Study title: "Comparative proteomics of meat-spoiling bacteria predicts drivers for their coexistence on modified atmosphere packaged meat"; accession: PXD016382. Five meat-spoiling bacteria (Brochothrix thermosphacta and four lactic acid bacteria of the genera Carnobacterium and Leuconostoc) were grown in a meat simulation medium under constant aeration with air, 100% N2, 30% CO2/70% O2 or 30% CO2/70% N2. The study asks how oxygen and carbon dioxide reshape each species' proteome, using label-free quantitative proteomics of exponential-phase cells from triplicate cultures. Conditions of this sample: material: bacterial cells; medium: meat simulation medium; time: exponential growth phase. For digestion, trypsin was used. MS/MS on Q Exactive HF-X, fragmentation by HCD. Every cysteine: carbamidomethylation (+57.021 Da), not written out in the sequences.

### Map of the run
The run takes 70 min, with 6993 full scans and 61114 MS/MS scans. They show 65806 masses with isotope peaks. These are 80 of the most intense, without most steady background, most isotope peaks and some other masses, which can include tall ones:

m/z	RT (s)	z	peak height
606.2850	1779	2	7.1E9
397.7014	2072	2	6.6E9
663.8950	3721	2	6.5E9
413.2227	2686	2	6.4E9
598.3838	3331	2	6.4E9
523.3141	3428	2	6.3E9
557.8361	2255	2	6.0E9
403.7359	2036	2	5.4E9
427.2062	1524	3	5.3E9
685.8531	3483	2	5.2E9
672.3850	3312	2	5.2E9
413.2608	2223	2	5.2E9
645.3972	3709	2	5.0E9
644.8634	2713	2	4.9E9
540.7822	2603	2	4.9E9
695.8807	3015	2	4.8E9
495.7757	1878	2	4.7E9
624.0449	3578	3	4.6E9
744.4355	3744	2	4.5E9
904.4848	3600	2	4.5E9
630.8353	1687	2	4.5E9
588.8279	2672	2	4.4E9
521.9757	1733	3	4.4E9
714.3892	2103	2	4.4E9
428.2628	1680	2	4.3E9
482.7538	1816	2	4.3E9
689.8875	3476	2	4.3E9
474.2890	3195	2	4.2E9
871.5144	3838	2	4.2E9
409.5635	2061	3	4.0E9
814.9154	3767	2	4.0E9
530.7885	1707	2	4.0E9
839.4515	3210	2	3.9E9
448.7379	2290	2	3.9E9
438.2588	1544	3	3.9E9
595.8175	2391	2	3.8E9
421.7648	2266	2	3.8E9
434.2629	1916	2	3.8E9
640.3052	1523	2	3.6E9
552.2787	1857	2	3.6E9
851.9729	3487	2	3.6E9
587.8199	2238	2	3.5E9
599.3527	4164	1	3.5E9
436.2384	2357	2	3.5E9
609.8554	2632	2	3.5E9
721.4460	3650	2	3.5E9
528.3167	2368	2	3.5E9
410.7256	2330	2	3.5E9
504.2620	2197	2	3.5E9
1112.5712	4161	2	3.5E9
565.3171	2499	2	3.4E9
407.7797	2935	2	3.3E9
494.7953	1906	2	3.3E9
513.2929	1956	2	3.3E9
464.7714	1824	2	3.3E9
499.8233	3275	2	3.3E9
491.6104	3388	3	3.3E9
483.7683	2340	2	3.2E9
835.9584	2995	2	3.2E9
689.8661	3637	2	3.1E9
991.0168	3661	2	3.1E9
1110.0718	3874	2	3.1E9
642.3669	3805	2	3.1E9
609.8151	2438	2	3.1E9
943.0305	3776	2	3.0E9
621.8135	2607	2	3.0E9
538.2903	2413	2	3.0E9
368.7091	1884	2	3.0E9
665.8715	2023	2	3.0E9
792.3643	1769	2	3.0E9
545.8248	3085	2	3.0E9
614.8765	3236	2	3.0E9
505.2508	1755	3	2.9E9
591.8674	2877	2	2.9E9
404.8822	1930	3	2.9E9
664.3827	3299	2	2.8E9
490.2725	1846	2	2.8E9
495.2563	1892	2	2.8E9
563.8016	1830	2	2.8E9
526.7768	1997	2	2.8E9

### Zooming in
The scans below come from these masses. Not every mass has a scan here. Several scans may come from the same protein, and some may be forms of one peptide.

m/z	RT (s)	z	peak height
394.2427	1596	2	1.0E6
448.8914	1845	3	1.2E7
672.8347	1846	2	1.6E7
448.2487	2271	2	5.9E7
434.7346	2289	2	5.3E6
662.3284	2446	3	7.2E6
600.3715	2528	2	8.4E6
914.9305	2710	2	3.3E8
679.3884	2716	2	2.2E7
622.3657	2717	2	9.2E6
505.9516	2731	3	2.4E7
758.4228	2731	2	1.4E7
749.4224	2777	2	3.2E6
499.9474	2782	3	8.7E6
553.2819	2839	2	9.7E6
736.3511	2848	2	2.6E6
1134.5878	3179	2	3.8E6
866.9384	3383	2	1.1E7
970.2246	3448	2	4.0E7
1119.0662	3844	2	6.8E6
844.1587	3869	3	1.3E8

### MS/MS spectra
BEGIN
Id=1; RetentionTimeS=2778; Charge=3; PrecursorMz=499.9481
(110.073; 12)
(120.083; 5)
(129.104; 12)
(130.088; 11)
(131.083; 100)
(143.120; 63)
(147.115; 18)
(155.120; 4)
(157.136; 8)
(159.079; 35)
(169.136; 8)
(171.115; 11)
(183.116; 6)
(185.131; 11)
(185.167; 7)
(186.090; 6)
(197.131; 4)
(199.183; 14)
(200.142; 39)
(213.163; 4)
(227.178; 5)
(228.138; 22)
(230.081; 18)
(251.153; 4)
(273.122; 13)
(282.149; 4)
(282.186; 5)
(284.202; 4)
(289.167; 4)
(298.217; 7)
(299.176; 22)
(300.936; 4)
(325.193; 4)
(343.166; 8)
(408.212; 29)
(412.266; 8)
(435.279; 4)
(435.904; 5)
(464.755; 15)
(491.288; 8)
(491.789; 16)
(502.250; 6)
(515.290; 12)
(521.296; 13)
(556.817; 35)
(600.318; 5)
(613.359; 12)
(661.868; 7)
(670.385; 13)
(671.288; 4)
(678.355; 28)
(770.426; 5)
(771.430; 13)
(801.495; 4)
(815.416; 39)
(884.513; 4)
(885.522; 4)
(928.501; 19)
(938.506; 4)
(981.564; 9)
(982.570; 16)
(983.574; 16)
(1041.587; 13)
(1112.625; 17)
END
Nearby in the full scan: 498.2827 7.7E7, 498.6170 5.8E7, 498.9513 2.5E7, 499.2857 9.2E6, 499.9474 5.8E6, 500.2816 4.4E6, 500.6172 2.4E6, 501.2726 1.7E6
Assignments: 147.115 = y1+ +K, 515.290 = y5+, 678.355 = y6+ +Y, 815.416 = y7+ +H, 408.212 = y7++, 928.501 = y8+ +I, 464.755 = y8++, 1041.587 = y9+ +L, 521.296 = y9++, 1112.625 = y10+ +A, 556.817 = y10++, 613.359 = y11++ +I, 670.385 = y12++ +N, 159.079 = b2+ +SA, 273.122 = b3+ +N, 129.104 = y1-H2O+, 130.088 = y1-NH3+, 661.868 = y12-NH3++, 131.083 = a2+, 143.120 = internal GI-CO, 157.136 = internal IA-CO, 171.115 = internal GI, 185.131 = internal IA, 186.090 = internal AN, 199.183 = internal LI-CO, 200.142 = internal NI-CO, 227.178 = internal LI, 228.138 = internal NI, 251.153 = internal IH, 298.217 = internal IAL, 299.176 = internal ANI, 435.279 = internal ALIH, 110.073 = immonium H
Leading candidate: SANIALIHYT[Dehydrated]DGIK (45%); or SANIALIHYTD[Dehydrated]GIK (40%)
The peaks do not settle the modification site.

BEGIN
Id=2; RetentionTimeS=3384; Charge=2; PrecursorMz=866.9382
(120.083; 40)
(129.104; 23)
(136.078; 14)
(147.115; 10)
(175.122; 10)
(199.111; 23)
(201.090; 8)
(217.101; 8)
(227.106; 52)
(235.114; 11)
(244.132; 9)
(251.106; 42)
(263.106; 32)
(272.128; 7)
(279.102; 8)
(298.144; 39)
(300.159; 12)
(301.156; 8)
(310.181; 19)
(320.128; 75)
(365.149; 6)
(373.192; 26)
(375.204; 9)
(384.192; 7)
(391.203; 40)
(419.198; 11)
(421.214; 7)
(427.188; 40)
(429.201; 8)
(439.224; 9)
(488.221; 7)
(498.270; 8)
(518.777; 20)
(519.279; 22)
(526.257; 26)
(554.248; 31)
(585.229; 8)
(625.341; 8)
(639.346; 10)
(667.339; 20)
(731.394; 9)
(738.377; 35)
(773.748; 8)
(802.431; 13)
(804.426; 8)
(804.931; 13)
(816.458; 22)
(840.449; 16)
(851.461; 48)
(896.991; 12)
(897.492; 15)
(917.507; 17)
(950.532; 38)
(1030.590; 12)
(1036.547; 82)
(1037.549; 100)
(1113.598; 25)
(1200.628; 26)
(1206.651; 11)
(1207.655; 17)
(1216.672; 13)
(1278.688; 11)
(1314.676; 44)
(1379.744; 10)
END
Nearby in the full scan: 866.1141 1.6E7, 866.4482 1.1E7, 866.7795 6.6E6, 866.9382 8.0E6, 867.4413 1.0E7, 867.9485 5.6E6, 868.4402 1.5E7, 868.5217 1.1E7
Assignments: 147.115 = y1+ +K, 310.181 = y2+ +Y, 439.224 = y3+ +E, 554.248 = y4+ +D, 667.339 = y5+ +I, 738.377 = y6+ +A, 851.461 = y7+ +L, 950.532 = y8+ +V, 1113.598 = y9+ +Y, 1200.628 = y10+ +S, 1314.676 = y11+ +N, 263.106 = b2+ +FD, 320.128 = b3+ +G, 419.198 = b4+ +V, 129.104 = y1-H2O+, 421.214 = y3-H2O+, 391.203 = a4+, 272.128 = internal DGV, 300.159 = internal AID, 301.156 = internal VNS, 365.149 = internal NSY, 429.201 = internal AIDE, 120.083 = immonium F, 136.078 = immonium Y
Leading candidate: FDGVNSYVLAIDEYK (99%)
Likely interfering peptide: FGPSEWLTPATDATLK [z=2] - 816.458 = y8+, 917.507 = y9+, 1030.590 = y10+, 1216.672 = y11+

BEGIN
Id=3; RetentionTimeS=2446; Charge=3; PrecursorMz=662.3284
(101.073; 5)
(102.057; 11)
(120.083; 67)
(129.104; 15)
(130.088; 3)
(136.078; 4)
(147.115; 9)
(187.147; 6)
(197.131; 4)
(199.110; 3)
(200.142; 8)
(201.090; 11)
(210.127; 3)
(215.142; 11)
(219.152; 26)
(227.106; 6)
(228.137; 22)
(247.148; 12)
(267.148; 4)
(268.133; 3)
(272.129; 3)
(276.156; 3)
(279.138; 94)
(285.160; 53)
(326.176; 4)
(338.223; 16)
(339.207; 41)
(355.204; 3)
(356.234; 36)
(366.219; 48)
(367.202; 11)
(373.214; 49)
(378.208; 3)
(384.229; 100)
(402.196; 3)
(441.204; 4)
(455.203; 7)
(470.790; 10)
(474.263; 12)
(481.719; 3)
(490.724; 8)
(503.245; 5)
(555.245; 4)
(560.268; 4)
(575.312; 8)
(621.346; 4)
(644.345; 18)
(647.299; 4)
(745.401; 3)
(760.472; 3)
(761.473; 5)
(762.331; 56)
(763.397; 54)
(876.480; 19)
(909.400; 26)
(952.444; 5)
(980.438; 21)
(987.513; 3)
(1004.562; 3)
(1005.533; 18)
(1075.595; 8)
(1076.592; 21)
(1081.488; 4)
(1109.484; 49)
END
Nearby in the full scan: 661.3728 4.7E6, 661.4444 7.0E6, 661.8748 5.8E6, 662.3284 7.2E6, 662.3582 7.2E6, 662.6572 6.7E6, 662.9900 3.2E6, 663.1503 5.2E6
Assignments: 147.115 = y1+ +K, 276.156 = y2+ +E, 373.214 = y3+ +P, 474.263 = y4+ +T, 575.312 = y5+ +T, 763.397 = y7+ +TS, 876.480 = y8+ +I, 402.196 = b3+ +RNM, 503.245 = b4+ +T, 560.268 = b5+ +G, 647.299 = b6+ +S, 762.331 = b7+ +D, 909.400 = b8+ +F, 455.203 = b8++, 980.438 = b9+ +A, 490.724 = b9++, 1109.484 = b10+ +E, 555.245 = b10++, 129.104 = y1-H2O+, 130.088 = y1-NH3+, 355.204 = y3-H2O+, 987.513 = y9-H2O+, 481.719 = b9-H2O++, 952.444 = a9+, 1081.488 = a10+, 102.057 = immonium E, 120.083 = immonium F
Leading candidate: RNMTGSDFAEITSTTPEK (90%)

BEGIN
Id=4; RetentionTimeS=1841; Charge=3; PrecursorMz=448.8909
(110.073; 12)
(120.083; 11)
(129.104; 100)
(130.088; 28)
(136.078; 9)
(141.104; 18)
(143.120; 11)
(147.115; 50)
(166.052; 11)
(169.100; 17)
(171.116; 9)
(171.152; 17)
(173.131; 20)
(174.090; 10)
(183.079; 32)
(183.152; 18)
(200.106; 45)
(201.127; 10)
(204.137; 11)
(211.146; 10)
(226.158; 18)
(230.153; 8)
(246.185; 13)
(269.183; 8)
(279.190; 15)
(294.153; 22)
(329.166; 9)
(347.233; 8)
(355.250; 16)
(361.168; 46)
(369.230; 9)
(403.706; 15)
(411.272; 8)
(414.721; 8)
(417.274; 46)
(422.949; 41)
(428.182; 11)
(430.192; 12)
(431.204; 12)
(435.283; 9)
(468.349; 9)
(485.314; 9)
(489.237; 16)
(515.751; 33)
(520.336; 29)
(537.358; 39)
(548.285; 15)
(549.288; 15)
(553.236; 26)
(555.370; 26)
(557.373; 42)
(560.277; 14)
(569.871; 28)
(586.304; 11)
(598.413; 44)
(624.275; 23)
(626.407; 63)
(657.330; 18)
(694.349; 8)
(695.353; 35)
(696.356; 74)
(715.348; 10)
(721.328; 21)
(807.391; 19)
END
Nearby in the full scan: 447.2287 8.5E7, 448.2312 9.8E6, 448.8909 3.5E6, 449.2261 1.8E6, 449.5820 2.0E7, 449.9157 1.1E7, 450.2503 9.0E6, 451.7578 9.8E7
Assignments: 147.115 = y1+ +K, 586.304 = y5+, 715.348 = y6+ +E, 414.721 = y7++ +I, 515.751 = y9++ +SD, 129.104 = y1-H2O+, 130.088 = y1-NH3+, 174.090 = a2+, 110.073 = immonium H
Leading candidate: NSISDIEHQSSK (90%)
Likely interfering peptide: RVVISAPASGDM[Oxidation]K [z=3] - 294.153 = y2+, 355.250 = b3+, 553.236 = y5+, 555.370 = b5+, 624.275 = y6+, 626.407 = b6+, 721.328 = y7+

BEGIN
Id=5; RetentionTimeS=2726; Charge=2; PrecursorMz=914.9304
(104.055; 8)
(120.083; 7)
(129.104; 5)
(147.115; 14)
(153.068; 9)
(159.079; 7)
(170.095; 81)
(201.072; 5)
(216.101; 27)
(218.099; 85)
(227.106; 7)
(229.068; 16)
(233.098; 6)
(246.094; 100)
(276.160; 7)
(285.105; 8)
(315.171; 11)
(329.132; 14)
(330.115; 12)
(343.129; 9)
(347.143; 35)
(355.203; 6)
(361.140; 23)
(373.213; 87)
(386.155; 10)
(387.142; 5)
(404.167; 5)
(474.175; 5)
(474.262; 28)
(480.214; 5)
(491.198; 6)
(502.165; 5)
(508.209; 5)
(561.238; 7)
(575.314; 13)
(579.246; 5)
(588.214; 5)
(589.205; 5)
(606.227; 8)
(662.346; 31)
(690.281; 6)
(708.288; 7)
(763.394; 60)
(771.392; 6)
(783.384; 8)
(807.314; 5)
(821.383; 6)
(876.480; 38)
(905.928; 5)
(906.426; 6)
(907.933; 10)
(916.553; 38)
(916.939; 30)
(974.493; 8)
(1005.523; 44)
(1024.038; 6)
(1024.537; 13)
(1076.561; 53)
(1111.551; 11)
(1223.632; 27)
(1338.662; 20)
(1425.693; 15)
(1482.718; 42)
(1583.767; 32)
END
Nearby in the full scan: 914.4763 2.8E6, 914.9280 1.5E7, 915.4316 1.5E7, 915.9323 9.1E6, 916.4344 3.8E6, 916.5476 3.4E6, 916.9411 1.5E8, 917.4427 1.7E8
Compared with scan 3, the neutral mass is about 156.12 Da lighter. Shared peaks include that scan's y1+, y2+, y3+, y4+, y5+, y7+ and y8+. Moved by the same mass: scan 3's b7+ to 606.227 (b6+ here).
Assignments: 147.115 = y1+ +K, 276.160 = y2+ +E, 373.213 = y3+ +P, 474.262 = y4+ +T, 575.314 = y5+ +T, 662.346 = y6+ +S, 763.394 = y7+ +T, 876.480 = y8+ +I, 1005.523 = y9+ +E, 1076.561 = y10+ +A, 1223.632 = y11+ +F, 1338.662 = y12+ +D, 1425.693 = y13+ +S, 1482.718 = y14+ +G, 1583.767 = y15+ +T, 246.094 = b2+ +NM, 347.143 = b3+ +T, 404.167 = b4+ +G, 491.198 = b5+ +S, 606.227 = b6+ +D, 129.104 = y1-H2O+, 355.203 = y3-H2O+, 783.384 = y15-H2O++, 229.068 = b2-NH3+, 329.132 = b3-H2O+, 330.115 = b3-NH3+, 386.155 = b4-H2O+, 387.142 = b4-NH3+, 474.175 = b5-NH3+, 588.214 = b6-H2O+, 589.205 = b6-NH3+, 807.314 = b8-NH3+, 218.099 = a2+, 905.928 = parent-H2O++, 159.079 = internal TG, 227.106 = internal PE, 233.098 = internal MT, 361.140 = internal TGSD, 104.055 = immonium M, 120.083 = immonium F, 906.426 = parent-H2O++ isotope
Leading candidate: NMTGSDFAEITSTTPEK (99%)

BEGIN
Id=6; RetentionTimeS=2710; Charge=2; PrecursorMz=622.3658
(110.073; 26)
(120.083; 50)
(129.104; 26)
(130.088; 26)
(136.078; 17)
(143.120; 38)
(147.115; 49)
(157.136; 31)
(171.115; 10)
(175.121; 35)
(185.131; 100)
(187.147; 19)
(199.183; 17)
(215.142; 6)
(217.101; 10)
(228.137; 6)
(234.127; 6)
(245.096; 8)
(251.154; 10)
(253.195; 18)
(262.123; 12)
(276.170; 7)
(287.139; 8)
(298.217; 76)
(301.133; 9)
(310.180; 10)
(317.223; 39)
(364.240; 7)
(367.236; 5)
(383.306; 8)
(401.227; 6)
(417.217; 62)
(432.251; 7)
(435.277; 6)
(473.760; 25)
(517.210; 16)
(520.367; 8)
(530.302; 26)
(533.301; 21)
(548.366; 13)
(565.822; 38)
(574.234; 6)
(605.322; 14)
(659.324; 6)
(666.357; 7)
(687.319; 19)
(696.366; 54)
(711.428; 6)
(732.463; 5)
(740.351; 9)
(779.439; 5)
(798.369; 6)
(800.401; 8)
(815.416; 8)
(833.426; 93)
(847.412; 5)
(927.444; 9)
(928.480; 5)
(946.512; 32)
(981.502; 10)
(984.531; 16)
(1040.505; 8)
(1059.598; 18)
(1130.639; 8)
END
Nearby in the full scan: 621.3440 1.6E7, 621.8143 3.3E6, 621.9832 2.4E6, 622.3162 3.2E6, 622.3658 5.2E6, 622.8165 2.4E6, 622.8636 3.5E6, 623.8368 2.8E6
Assignments: 147.115 = y1+ +K, 317.223 = y3+ +GI, 432.251 = y4+ +D, 533.301 = y5+ +T, 696.366 = y6+ +Y, 833.426 = y7+ +H, 417.217 = y7++, 946.512 = y8+ +I, 473.760 = y8++, 1059.598 = y9+ +L, 530.302 = y9++, 1130.639 = y10+ +A, 565.822 = y10++, 185.131 = b2+ +IA, 298.217 = b3+ +L, 548.366 = b5+ +IH, 711.428 = b6+ +Y, 984.531 = b9+ +TDG, 129.104 = y1-H2O+, 130.088 = y1-NH3+, 815.416 = y7-H2O+, 157.136 = a2+, 520.367 = a5+, 143.120 = internal GI-CO, 171.115 = internal GI, 251.154 = internal IH, 301.133 = internal HY, 364.240 = internal LIH, 435.277 = internal ALIH, 517.210 = internal HYTD, 110.073 = immonium H, 136.078 = immonium Y
Leading candidate: IALIHYTDGIK (99%)

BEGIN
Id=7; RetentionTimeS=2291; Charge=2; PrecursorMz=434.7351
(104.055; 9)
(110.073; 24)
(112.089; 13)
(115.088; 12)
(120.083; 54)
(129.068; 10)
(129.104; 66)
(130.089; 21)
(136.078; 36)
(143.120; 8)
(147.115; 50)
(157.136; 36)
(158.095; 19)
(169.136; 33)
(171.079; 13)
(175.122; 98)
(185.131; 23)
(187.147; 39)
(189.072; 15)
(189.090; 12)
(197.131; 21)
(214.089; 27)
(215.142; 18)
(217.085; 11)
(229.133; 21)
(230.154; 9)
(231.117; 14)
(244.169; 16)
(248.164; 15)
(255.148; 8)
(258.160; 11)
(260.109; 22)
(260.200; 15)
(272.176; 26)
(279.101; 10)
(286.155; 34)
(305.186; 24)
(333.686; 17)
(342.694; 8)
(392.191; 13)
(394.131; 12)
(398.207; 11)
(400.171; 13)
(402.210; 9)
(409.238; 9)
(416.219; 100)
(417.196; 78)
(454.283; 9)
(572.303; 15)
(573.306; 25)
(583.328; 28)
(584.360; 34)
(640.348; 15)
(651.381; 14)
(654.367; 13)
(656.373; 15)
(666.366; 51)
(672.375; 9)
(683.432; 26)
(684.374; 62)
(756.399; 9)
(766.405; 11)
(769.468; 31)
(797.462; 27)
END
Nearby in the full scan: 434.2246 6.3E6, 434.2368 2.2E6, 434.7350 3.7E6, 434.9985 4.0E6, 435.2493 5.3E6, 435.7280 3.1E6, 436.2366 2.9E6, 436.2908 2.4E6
Assignments: 147.115 = y1+ +K, 260.200 = y2+ +I, 651.381 = y5+ +DYL, 766.405 = y6+ +D, 217.085 = b2+ +TD, 129.104 = y1-H2O+, 130.089 = y1-NH3+, 189.090 = a2+, 136.078 = immonium Y
Leading candidate: TDDYLIK selected as M+1 (50%)

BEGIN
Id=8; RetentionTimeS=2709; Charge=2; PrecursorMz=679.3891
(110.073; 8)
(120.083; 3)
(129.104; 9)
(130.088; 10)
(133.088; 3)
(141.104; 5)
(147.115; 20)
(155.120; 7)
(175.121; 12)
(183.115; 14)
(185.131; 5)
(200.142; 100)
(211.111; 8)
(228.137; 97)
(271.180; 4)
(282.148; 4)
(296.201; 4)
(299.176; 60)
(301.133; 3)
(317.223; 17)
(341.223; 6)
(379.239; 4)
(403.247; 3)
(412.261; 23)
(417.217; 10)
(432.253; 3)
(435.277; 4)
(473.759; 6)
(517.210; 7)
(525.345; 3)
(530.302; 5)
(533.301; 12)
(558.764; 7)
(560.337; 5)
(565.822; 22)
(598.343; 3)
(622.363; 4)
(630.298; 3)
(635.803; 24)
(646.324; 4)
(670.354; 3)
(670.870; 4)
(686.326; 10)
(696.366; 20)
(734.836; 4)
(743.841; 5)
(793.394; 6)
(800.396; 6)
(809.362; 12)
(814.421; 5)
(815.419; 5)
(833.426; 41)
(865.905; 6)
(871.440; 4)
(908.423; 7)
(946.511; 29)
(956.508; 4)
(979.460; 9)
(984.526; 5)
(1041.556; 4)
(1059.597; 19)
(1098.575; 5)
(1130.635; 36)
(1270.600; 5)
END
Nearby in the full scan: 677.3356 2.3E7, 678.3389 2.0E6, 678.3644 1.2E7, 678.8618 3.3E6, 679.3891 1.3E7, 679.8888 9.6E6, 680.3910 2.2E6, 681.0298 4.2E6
Against scan 6, this peptide measures about 114.05 Da heavier. The two peak together, so the shorter may have broken off the longer in the ion source. Recurring here: scan 6's y7+, y7++, y8+, y8++, y9+, y9++, y10+ and y10++. Shifted by that mass: that scan's b2+ to 299.176 (b3+ here), b3+ to 412.261 (b4+ here), b9+ to 1098.575 (b10+ here).
Assignments: 147.115 = y1+ +K, 317.223 = y3+ +GI, 432.253 = y4+ +D, 533.301 = y5+ +T, 696.366 = y6+ +Y, 833.426 = y7+ +H, 417.217 = y7++, 946.511 = y8+ +I, 473.759 = y8++, 1059.597 = y9+ +L, 530.302 = y9++, 1130.635 = y10+ +A, 565.822 = y10++, 622.363 = y11++ +I, 228.137 = b2+ +NI, 299.176 = b3+ +A, 412.261 = b4+ +L, 525.345 = b5+ +I, 1041.556 = b9+, 1098.575 = b10+ +G, 129.104 = y1-H2O+, 130.088 = y1-NH3+, 815.419 = y7-H2O+, 211.111 = b2-NH3+, 282.148 = b3-NH3+, 200.142 = a2+, 271.180 = a3+, 670.870 = parent-NH3++, 185.131 = internal IA, 301.133 = internal HY, 435.277 = internal ALIH, 517.210 = internal HYTD, 110.073 = immonium H
Leading candidate: NIALIHYTDGIK (99%)

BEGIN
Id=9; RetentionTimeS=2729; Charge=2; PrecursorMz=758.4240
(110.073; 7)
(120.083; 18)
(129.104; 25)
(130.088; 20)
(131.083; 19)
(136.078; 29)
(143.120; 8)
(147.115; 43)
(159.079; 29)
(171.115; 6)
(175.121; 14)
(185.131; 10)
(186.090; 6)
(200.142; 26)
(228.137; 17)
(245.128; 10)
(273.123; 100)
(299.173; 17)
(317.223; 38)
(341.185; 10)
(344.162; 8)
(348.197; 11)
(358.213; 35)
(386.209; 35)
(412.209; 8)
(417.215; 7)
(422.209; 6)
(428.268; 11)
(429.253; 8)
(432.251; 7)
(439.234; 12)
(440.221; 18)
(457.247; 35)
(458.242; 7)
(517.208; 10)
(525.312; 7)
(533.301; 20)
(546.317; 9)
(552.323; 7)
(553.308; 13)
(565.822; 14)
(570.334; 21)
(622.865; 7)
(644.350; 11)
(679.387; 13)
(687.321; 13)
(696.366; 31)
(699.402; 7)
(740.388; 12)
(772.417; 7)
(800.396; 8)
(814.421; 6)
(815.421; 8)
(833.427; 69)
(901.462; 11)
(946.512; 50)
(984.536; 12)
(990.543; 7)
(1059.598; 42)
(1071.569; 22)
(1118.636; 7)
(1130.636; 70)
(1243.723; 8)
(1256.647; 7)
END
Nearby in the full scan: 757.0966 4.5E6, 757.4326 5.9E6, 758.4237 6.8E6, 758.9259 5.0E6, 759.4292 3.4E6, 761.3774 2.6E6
Compared with scan 8, the neutral mass is about 158.07 Da heavier. Recurring here: scan 8's y5+, y6+, y7+, y7++, y8+, y9+, y10+ and y10++. Moved by the same mass: scan 8's b2+ to 386.209 (b4+ here), b3+ to 457.247 (b5+ here), b4+ to 570.334 (b6+ here), b10+ to 1256.647 (b12+ here).
Assignments: 147.115 = y1+ +K, 317.223 = y3+ +GI, 432.251 = y4+ +D, 533.301 = y5+ +T, 696.366 = y6+ +Y, 833.427 = y7+ +H, 417.215 = y7++, 946.512 = y8+ +I, 1059.598 = y9+ +L, 1130.636 = y10+ +A, 565.822 = y10++, 1243.723 = y11+ +I, 679.387 = y12++ +N, 159.079 = b2+ +SA, 273.123 = b3+ +N, 386.209 = b4+ +I, 457.247 = b5+ +A, 570.334 = b6+ +L, 1256.647 = b12+, 129.104 = y1-H2O+, 130.088 = y1-NH3+, 815.421 = y7-H2O+, 439.234 = b5-H2O+, 440.221 = b5-NH3+, 552.323 = b6-H2O+, 553.308 = b6-NH3+, 131.083 = a2+, 245.128 = a3+, 358.213 = a4+, 429.253 = a5+, 143.120 = internal GI-CO, 171.115 = internal GI, 185.131 = internal IA, 186.090 = internal AN, 200.142 = internal NI-CO, 228.137 = internal NI, 299.173 = internal ANI, 517.208 = internal HYTD, 110.073 = immonium H, 136.078 = immonium Y
Leading candidate: SANIALIHYTDGIK (99%)

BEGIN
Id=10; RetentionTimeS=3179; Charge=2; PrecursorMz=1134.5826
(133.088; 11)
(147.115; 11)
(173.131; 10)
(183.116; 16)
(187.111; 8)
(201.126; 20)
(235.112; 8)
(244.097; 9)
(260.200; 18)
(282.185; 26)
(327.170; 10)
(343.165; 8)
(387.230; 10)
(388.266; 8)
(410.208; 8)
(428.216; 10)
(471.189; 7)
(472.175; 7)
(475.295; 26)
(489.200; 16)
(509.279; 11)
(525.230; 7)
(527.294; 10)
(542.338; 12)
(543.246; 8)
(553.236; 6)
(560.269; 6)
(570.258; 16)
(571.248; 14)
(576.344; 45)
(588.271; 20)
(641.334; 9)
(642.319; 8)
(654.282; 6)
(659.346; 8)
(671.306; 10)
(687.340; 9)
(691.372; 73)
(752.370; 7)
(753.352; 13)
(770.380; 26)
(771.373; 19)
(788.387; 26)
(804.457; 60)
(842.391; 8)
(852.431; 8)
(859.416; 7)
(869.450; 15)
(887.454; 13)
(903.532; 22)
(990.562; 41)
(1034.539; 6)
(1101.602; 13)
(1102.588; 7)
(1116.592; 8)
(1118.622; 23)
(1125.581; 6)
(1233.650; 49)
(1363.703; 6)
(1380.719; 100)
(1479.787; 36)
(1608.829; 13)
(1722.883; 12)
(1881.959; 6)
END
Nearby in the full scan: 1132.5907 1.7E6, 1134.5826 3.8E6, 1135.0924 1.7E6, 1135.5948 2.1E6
Assignments: 147.115 = y1+ +K, 260.200 = y2+ +L, 475.295 = y4+ +SQ, 576.344 = y5+ +T, 691.372 = y6+ +D, 804.457 = y7+ +I, 903.532 = y8+ +V, 990.562 = y9+ +S, 1118.622 = y10+ +Q, 1233.650 = y11+ +D, 1380.719 = y12+ +F, 1479.787 = y13+ +V, 1608.829 = y14+ +E, 1722.883 = y15+ +N, 201.126 = b2+ +VT, 387.230 = b4+ +VS, 659.346 = b7+ +GTN, 788.387 = b8+ +E, 887.454 = b9+ +V, 1034.539 = b10+ +F, 1101.602 = y10-NH3+, 1363.703 = y12-NH3+, 183.116 = b2-H2O+, 282.185 = b3-H2O+, 527.294 = b6-H2O+, 641.334 = b7-H2O+, 642.319 = b7-NH3+, 770.380 = b8-H2O+, 869.450 = b9-H2O+, 173.131 = a2+, 1125.581 = parent-NH3++, 187.111 = internal VS, 244.097 = internal NE, 343.165 = internal NEV
Leading candidate: VTVSGTNEVFDQSVIDTSQLK selected as M+1 (90%)

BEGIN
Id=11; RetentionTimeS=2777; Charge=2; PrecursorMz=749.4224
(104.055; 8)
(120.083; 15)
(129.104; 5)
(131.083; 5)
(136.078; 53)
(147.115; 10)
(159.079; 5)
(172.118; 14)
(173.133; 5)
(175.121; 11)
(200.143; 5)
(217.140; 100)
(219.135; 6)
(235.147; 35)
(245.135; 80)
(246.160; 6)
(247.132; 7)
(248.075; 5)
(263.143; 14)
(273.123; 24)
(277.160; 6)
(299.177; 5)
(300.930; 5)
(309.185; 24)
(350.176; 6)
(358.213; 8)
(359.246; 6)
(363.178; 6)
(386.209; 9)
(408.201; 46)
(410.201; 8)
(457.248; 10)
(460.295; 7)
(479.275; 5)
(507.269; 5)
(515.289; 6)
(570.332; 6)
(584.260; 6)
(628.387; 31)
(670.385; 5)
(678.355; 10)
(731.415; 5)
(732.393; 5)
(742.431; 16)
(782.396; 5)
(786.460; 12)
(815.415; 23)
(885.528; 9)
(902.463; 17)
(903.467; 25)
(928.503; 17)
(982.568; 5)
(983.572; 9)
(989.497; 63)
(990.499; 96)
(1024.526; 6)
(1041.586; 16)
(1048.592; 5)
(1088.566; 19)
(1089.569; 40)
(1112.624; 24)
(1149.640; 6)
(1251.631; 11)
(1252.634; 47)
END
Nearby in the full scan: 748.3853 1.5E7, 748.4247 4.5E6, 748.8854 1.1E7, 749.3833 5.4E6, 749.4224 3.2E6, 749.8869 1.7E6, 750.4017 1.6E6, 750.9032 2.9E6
Assignments: 147.115 = y1+ +K, 515.289 = y5+, 678.355 = y6+ +Y, 815.415 = y7+ +H, 928.503 = y8+ +I, 1041.586 = y9+ +L, 1112.624 = y10+ +A, 670.385 = y12++ +NI, 159.079 = b2+ +SA, 273.123 = b3+ +N, 386.209 = b4+ +I, 457.248 = b5+ +A, 570.332 = b6+ +L, 129.104 = y1-H2O+, 131.083 = a2+, 358.213 = a4+, 299.177 = internal ANI, 136.078 = immonium Y
Leading candidate: SANIALIHYT[Dehydrated]DGIK (45%); or SANIALIHYTD[Dehydrated]GIK (40%)
The peaks do not settle the modification site.

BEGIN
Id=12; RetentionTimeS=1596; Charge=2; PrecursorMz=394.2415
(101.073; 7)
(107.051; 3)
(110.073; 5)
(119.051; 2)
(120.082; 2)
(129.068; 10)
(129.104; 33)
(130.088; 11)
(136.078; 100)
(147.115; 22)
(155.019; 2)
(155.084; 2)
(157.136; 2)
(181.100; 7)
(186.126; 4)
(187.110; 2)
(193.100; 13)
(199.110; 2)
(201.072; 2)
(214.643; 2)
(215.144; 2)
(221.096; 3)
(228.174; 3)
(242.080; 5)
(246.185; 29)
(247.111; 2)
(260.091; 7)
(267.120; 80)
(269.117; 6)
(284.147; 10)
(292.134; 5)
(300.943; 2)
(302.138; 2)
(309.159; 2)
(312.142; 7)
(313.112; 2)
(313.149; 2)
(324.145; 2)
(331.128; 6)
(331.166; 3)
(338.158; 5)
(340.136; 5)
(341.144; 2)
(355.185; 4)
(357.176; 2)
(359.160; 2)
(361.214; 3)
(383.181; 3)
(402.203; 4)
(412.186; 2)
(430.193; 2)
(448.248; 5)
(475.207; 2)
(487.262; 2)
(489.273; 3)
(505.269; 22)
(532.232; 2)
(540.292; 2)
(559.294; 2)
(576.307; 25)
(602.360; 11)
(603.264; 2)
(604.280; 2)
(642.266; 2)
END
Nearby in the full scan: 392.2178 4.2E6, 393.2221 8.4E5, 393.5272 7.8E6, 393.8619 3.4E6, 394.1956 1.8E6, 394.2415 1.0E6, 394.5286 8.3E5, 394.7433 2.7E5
Assignments: 147.115 = y1+ +K, 246.185 = y2+ +V, 489.273 = y4+ +N[Deamidated]Q, 602.360 = y5+ +L, 186.126 = b2+ +GK, 129.104 = y1-H2O+, 130.088 = y1-NH3+, 228.174 = y2-H2O+, 199.110 = b4-NH3++, 101.073 = immonium Q
Leading candidate: GKLN[Deamidated]QVK (75%); or GKLNQ[Deamidated]VK (20%)
The peaks do not settle the modification site.

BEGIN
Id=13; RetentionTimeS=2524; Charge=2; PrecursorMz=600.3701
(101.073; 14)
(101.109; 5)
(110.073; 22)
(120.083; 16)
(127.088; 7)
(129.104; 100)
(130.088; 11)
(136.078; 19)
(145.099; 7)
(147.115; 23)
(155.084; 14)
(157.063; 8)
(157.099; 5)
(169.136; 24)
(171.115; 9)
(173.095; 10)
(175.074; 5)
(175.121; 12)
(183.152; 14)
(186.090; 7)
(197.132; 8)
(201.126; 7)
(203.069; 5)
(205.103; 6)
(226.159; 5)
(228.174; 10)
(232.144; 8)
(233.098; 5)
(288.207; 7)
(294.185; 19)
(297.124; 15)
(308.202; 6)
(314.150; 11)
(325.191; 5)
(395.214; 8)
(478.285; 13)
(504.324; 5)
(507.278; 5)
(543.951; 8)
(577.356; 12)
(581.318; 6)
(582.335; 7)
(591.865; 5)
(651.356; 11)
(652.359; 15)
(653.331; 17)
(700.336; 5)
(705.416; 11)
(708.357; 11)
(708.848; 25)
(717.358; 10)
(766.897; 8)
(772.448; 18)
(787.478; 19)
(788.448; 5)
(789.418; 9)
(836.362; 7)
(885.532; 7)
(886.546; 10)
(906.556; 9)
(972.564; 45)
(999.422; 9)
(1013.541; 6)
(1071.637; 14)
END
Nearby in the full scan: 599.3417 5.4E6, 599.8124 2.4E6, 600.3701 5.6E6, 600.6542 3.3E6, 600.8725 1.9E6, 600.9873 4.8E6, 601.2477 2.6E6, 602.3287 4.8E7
Assignments: 147.115 = y1+ +K, 294.185 = y2+ +F, 504.324 = y4+ +PI, 772.448 = y7+ +GNP, 885.532 = y8+ +I, 972.564 = y9+ +S, 1071.637 = y10+ +V, 228.174 = b2+ +KV, 906.556 = b9+, 129.104 = y1-H2O+, 130.088 = y1-NH3+, 582.335 = b6-NH3+, 101.109 = a1+, 308.202 = internal PPI, 120.083 = immonium F
Leading candidate: KVSIGNPPIFK (99%)
Likely interfering peptide: LGPVQYEGNHQVFVGR [z=3] - 171.115 = b2+, 175.121 = y1+, 232.144 = y2+, 478.285 = y4+, 577.356 = y5+, 705.416 = y6+, 1013.541 = y9+

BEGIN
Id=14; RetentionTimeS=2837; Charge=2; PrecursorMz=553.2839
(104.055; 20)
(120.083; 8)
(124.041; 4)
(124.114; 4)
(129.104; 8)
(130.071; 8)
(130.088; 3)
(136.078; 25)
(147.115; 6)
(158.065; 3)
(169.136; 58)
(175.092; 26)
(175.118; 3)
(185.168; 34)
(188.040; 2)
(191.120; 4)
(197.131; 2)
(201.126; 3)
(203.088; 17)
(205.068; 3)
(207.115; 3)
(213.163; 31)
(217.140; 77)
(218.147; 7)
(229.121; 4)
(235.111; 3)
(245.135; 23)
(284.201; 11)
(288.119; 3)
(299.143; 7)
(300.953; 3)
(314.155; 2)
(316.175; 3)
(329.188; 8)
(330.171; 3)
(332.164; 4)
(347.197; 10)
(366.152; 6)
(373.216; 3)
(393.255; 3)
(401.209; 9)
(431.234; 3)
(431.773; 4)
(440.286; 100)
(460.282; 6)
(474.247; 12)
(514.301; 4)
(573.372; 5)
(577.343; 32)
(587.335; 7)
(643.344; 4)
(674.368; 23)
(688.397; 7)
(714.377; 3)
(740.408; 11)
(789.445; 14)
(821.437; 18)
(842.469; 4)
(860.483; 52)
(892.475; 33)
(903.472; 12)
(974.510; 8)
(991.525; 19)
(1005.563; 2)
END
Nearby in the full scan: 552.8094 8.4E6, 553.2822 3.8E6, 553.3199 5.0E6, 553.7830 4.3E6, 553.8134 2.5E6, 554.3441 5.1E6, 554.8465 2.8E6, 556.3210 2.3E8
Assignments: 147.115 = y1+ +K, 393.255 = y3+ +FV, 577.343 = y5+ +PS, 740.408 = y6+ +Y, 903.472 = y7+ +Y, 974.510 = y8+ +A, 203.088 = b2+ +MA, 366.152 = b3+ +Y, 129.104 = y1-H2O+, 130.088 = y1-NH3+, 175.092 = a2+, 314.155 = internal PSF-H2O, 332.164 = internal PSF, 431.234 = internal PSFV, 104.055 = immonium M, 120.083 = immonium F, 136.078 = immonium Y
Leading candidate: MAYYPSFVK (99%)
Likely interfering peptide: IMATDLIEAK [z=2] - 245.135 = b2+, 316.175 = b3+, 347.197 = y3+, 460.282 = y4+, 573.372 = y5+, 688.397 = y6+, 789.445 = y7+, 860.483 = y8+, 991.525 = y9+

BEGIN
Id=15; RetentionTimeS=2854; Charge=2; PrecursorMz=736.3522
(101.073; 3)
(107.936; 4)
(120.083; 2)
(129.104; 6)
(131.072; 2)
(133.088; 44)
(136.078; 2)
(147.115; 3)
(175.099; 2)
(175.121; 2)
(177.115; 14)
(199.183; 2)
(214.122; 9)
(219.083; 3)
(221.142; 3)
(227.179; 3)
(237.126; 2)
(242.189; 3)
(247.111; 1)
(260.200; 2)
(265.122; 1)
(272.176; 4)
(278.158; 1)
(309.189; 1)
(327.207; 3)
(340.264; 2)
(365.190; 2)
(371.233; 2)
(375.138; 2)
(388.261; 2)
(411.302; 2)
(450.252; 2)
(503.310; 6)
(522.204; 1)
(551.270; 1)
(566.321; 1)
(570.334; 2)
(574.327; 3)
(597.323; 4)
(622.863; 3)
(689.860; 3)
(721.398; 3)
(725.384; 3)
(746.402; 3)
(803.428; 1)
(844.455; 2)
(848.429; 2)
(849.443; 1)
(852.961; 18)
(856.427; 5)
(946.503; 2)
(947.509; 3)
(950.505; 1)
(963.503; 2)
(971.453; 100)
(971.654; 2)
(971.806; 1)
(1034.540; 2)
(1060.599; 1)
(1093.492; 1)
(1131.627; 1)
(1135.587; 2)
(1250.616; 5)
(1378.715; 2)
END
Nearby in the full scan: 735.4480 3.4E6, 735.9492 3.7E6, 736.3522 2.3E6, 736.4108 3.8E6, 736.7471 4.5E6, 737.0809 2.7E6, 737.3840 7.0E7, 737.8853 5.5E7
Assignments: 147.115 = y1+ +K, 950.505 = y8+, 136.078 = immonium Y
Leading candidate: DDQYYNILENGK (60%)

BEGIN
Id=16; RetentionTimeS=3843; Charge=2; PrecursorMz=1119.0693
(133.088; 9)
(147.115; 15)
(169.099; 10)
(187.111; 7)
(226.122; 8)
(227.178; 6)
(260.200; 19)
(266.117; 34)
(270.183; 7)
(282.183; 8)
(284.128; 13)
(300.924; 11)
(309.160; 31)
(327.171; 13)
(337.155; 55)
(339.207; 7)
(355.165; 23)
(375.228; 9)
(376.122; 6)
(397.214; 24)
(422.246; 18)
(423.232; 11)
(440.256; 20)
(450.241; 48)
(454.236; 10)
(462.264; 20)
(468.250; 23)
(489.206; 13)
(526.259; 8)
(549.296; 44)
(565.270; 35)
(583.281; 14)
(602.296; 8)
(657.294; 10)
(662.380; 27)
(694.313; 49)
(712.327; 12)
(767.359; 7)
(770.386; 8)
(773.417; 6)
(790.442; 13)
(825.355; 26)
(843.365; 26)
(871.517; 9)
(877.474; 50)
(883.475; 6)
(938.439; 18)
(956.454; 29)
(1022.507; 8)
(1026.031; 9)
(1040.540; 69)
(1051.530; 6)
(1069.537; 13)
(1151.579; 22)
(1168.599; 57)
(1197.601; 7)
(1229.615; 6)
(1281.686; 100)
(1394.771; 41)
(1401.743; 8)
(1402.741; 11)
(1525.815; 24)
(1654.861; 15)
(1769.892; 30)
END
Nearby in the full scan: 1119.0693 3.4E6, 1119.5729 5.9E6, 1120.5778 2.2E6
Assignments: 147.115 = y1+ +K, 260.200 = y2+ +I, 375.228 = y3+ +D, 462.264 = y4+ +S, 549.296 = y5+ +S, 662.380 = y6+ +L, 790.442 = y7+ +Q, 877.474 = y8+ +S, 1040.540 = y9+ +Y, 1168.599 = y10+ +Q, 1281.686 = y11+ +L, 1394.771 = y12+ +I, 1525.815 = y13+ +M, 1654.861 = y14+ +E, 1769.892 = y15+ +D, 1026.031 = y18++ +PAL, 284.128 = b3+ +EGP, 355.165 = b4+ +A, 468.250 = b5+ +L, 583.281 = b6+ +D, 712.327 = b7+ +E, 843.365 = b8+ +M, 956.454 = b9+ +I, 1069.537 = b10+ +L, 1197.601 = b11+ +Q, 773.417 = y7-NH3+, 1151.579 = y10-NH3+, 266.117 = b3-H2O+, 337.155 = b4-H2O+, 450.241 = b5-H2O+, 565.270 = b6-H2O+, 694.313 = b7-H2O+, 825.355 = b8-H2O+, 938.439 = b9-H2O+, 1051.530 = b10-H2O+, 327.171 = a4+, 440.256 = a5+, 169.099 = internal PA, 226.122 = internal GPA, 227.178 = internal IL, 282.183 = internal PAL, 339.207 = internal GPAL, 376.122 = internal DEM, 397.214 = internal PALD, 489.206 = internal LDEM, 526.259 = internal PALDE
Leading candidate: EGPALDEMILQYSQLSSDIK (99%)

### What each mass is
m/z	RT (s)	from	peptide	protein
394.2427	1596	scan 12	GKLN[Deamidated]QVK (site uncertain)	a variant or close relative of divIB
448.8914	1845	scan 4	NSISDIEHQSSK	divIB
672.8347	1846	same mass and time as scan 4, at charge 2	NSISDIEHQSSK	divIB
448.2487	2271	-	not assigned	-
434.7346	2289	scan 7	TDDYLIK selected as M+1 (uncertain)	divIB, if the peptide is right
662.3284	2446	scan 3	RNMTGSDFAEITSTTPEK	rplB
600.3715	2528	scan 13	KVSIGNPPIFK	divIB
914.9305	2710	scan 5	NMTGSDFAEITSTTPEK	rplB
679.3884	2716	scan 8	NIALIHYTDGIK	rplB
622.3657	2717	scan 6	IALIHYTDGIK	rplB
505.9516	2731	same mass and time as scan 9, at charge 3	SANIALIHYTDGIK	rplB
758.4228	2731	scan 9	SANIALIHYTDGIK	rplB
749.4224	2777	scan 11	SANIALIHYT[Dehydrated]DGIK (site uncertain)	rplB
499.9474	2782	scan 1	SANIALIHYT[Dehydrated]DGIK (only a guess)	rplB, if the peptide is right
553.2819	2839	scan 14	MAYYPSFVK	divIB
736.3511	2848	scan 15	DDQYYNILENGK (uncertain)	divIB, if the peptide is right
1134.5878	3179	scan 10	VTVSGTNEVFDQSVIDTSQLK selected as M+1	divIB
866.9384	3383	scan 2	FDGVNSYVLAIDEYK	divIB
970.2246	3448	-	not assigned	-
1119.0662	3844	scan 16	EGPALDEMILQYSQLSSDIK	divIB
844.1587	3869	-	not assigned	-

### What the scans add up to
- Scans 2, 4, 10, 12, 13, 14 and 16: 7 peptides of Cell division protein DivIB (divIB, A0A7Z8CY94) or of its close relatives. Scans 7 and 15 may belong here too.
- Scans 3, 5, 6, 8, 9 and 11: 5 peptides of Large ribosomal subunit protein uL2 (rplB, A0A2R7ZTP0). These scans cover residues 14-31 and 88-101 of its 277 residues. Scan 1 may belong here too.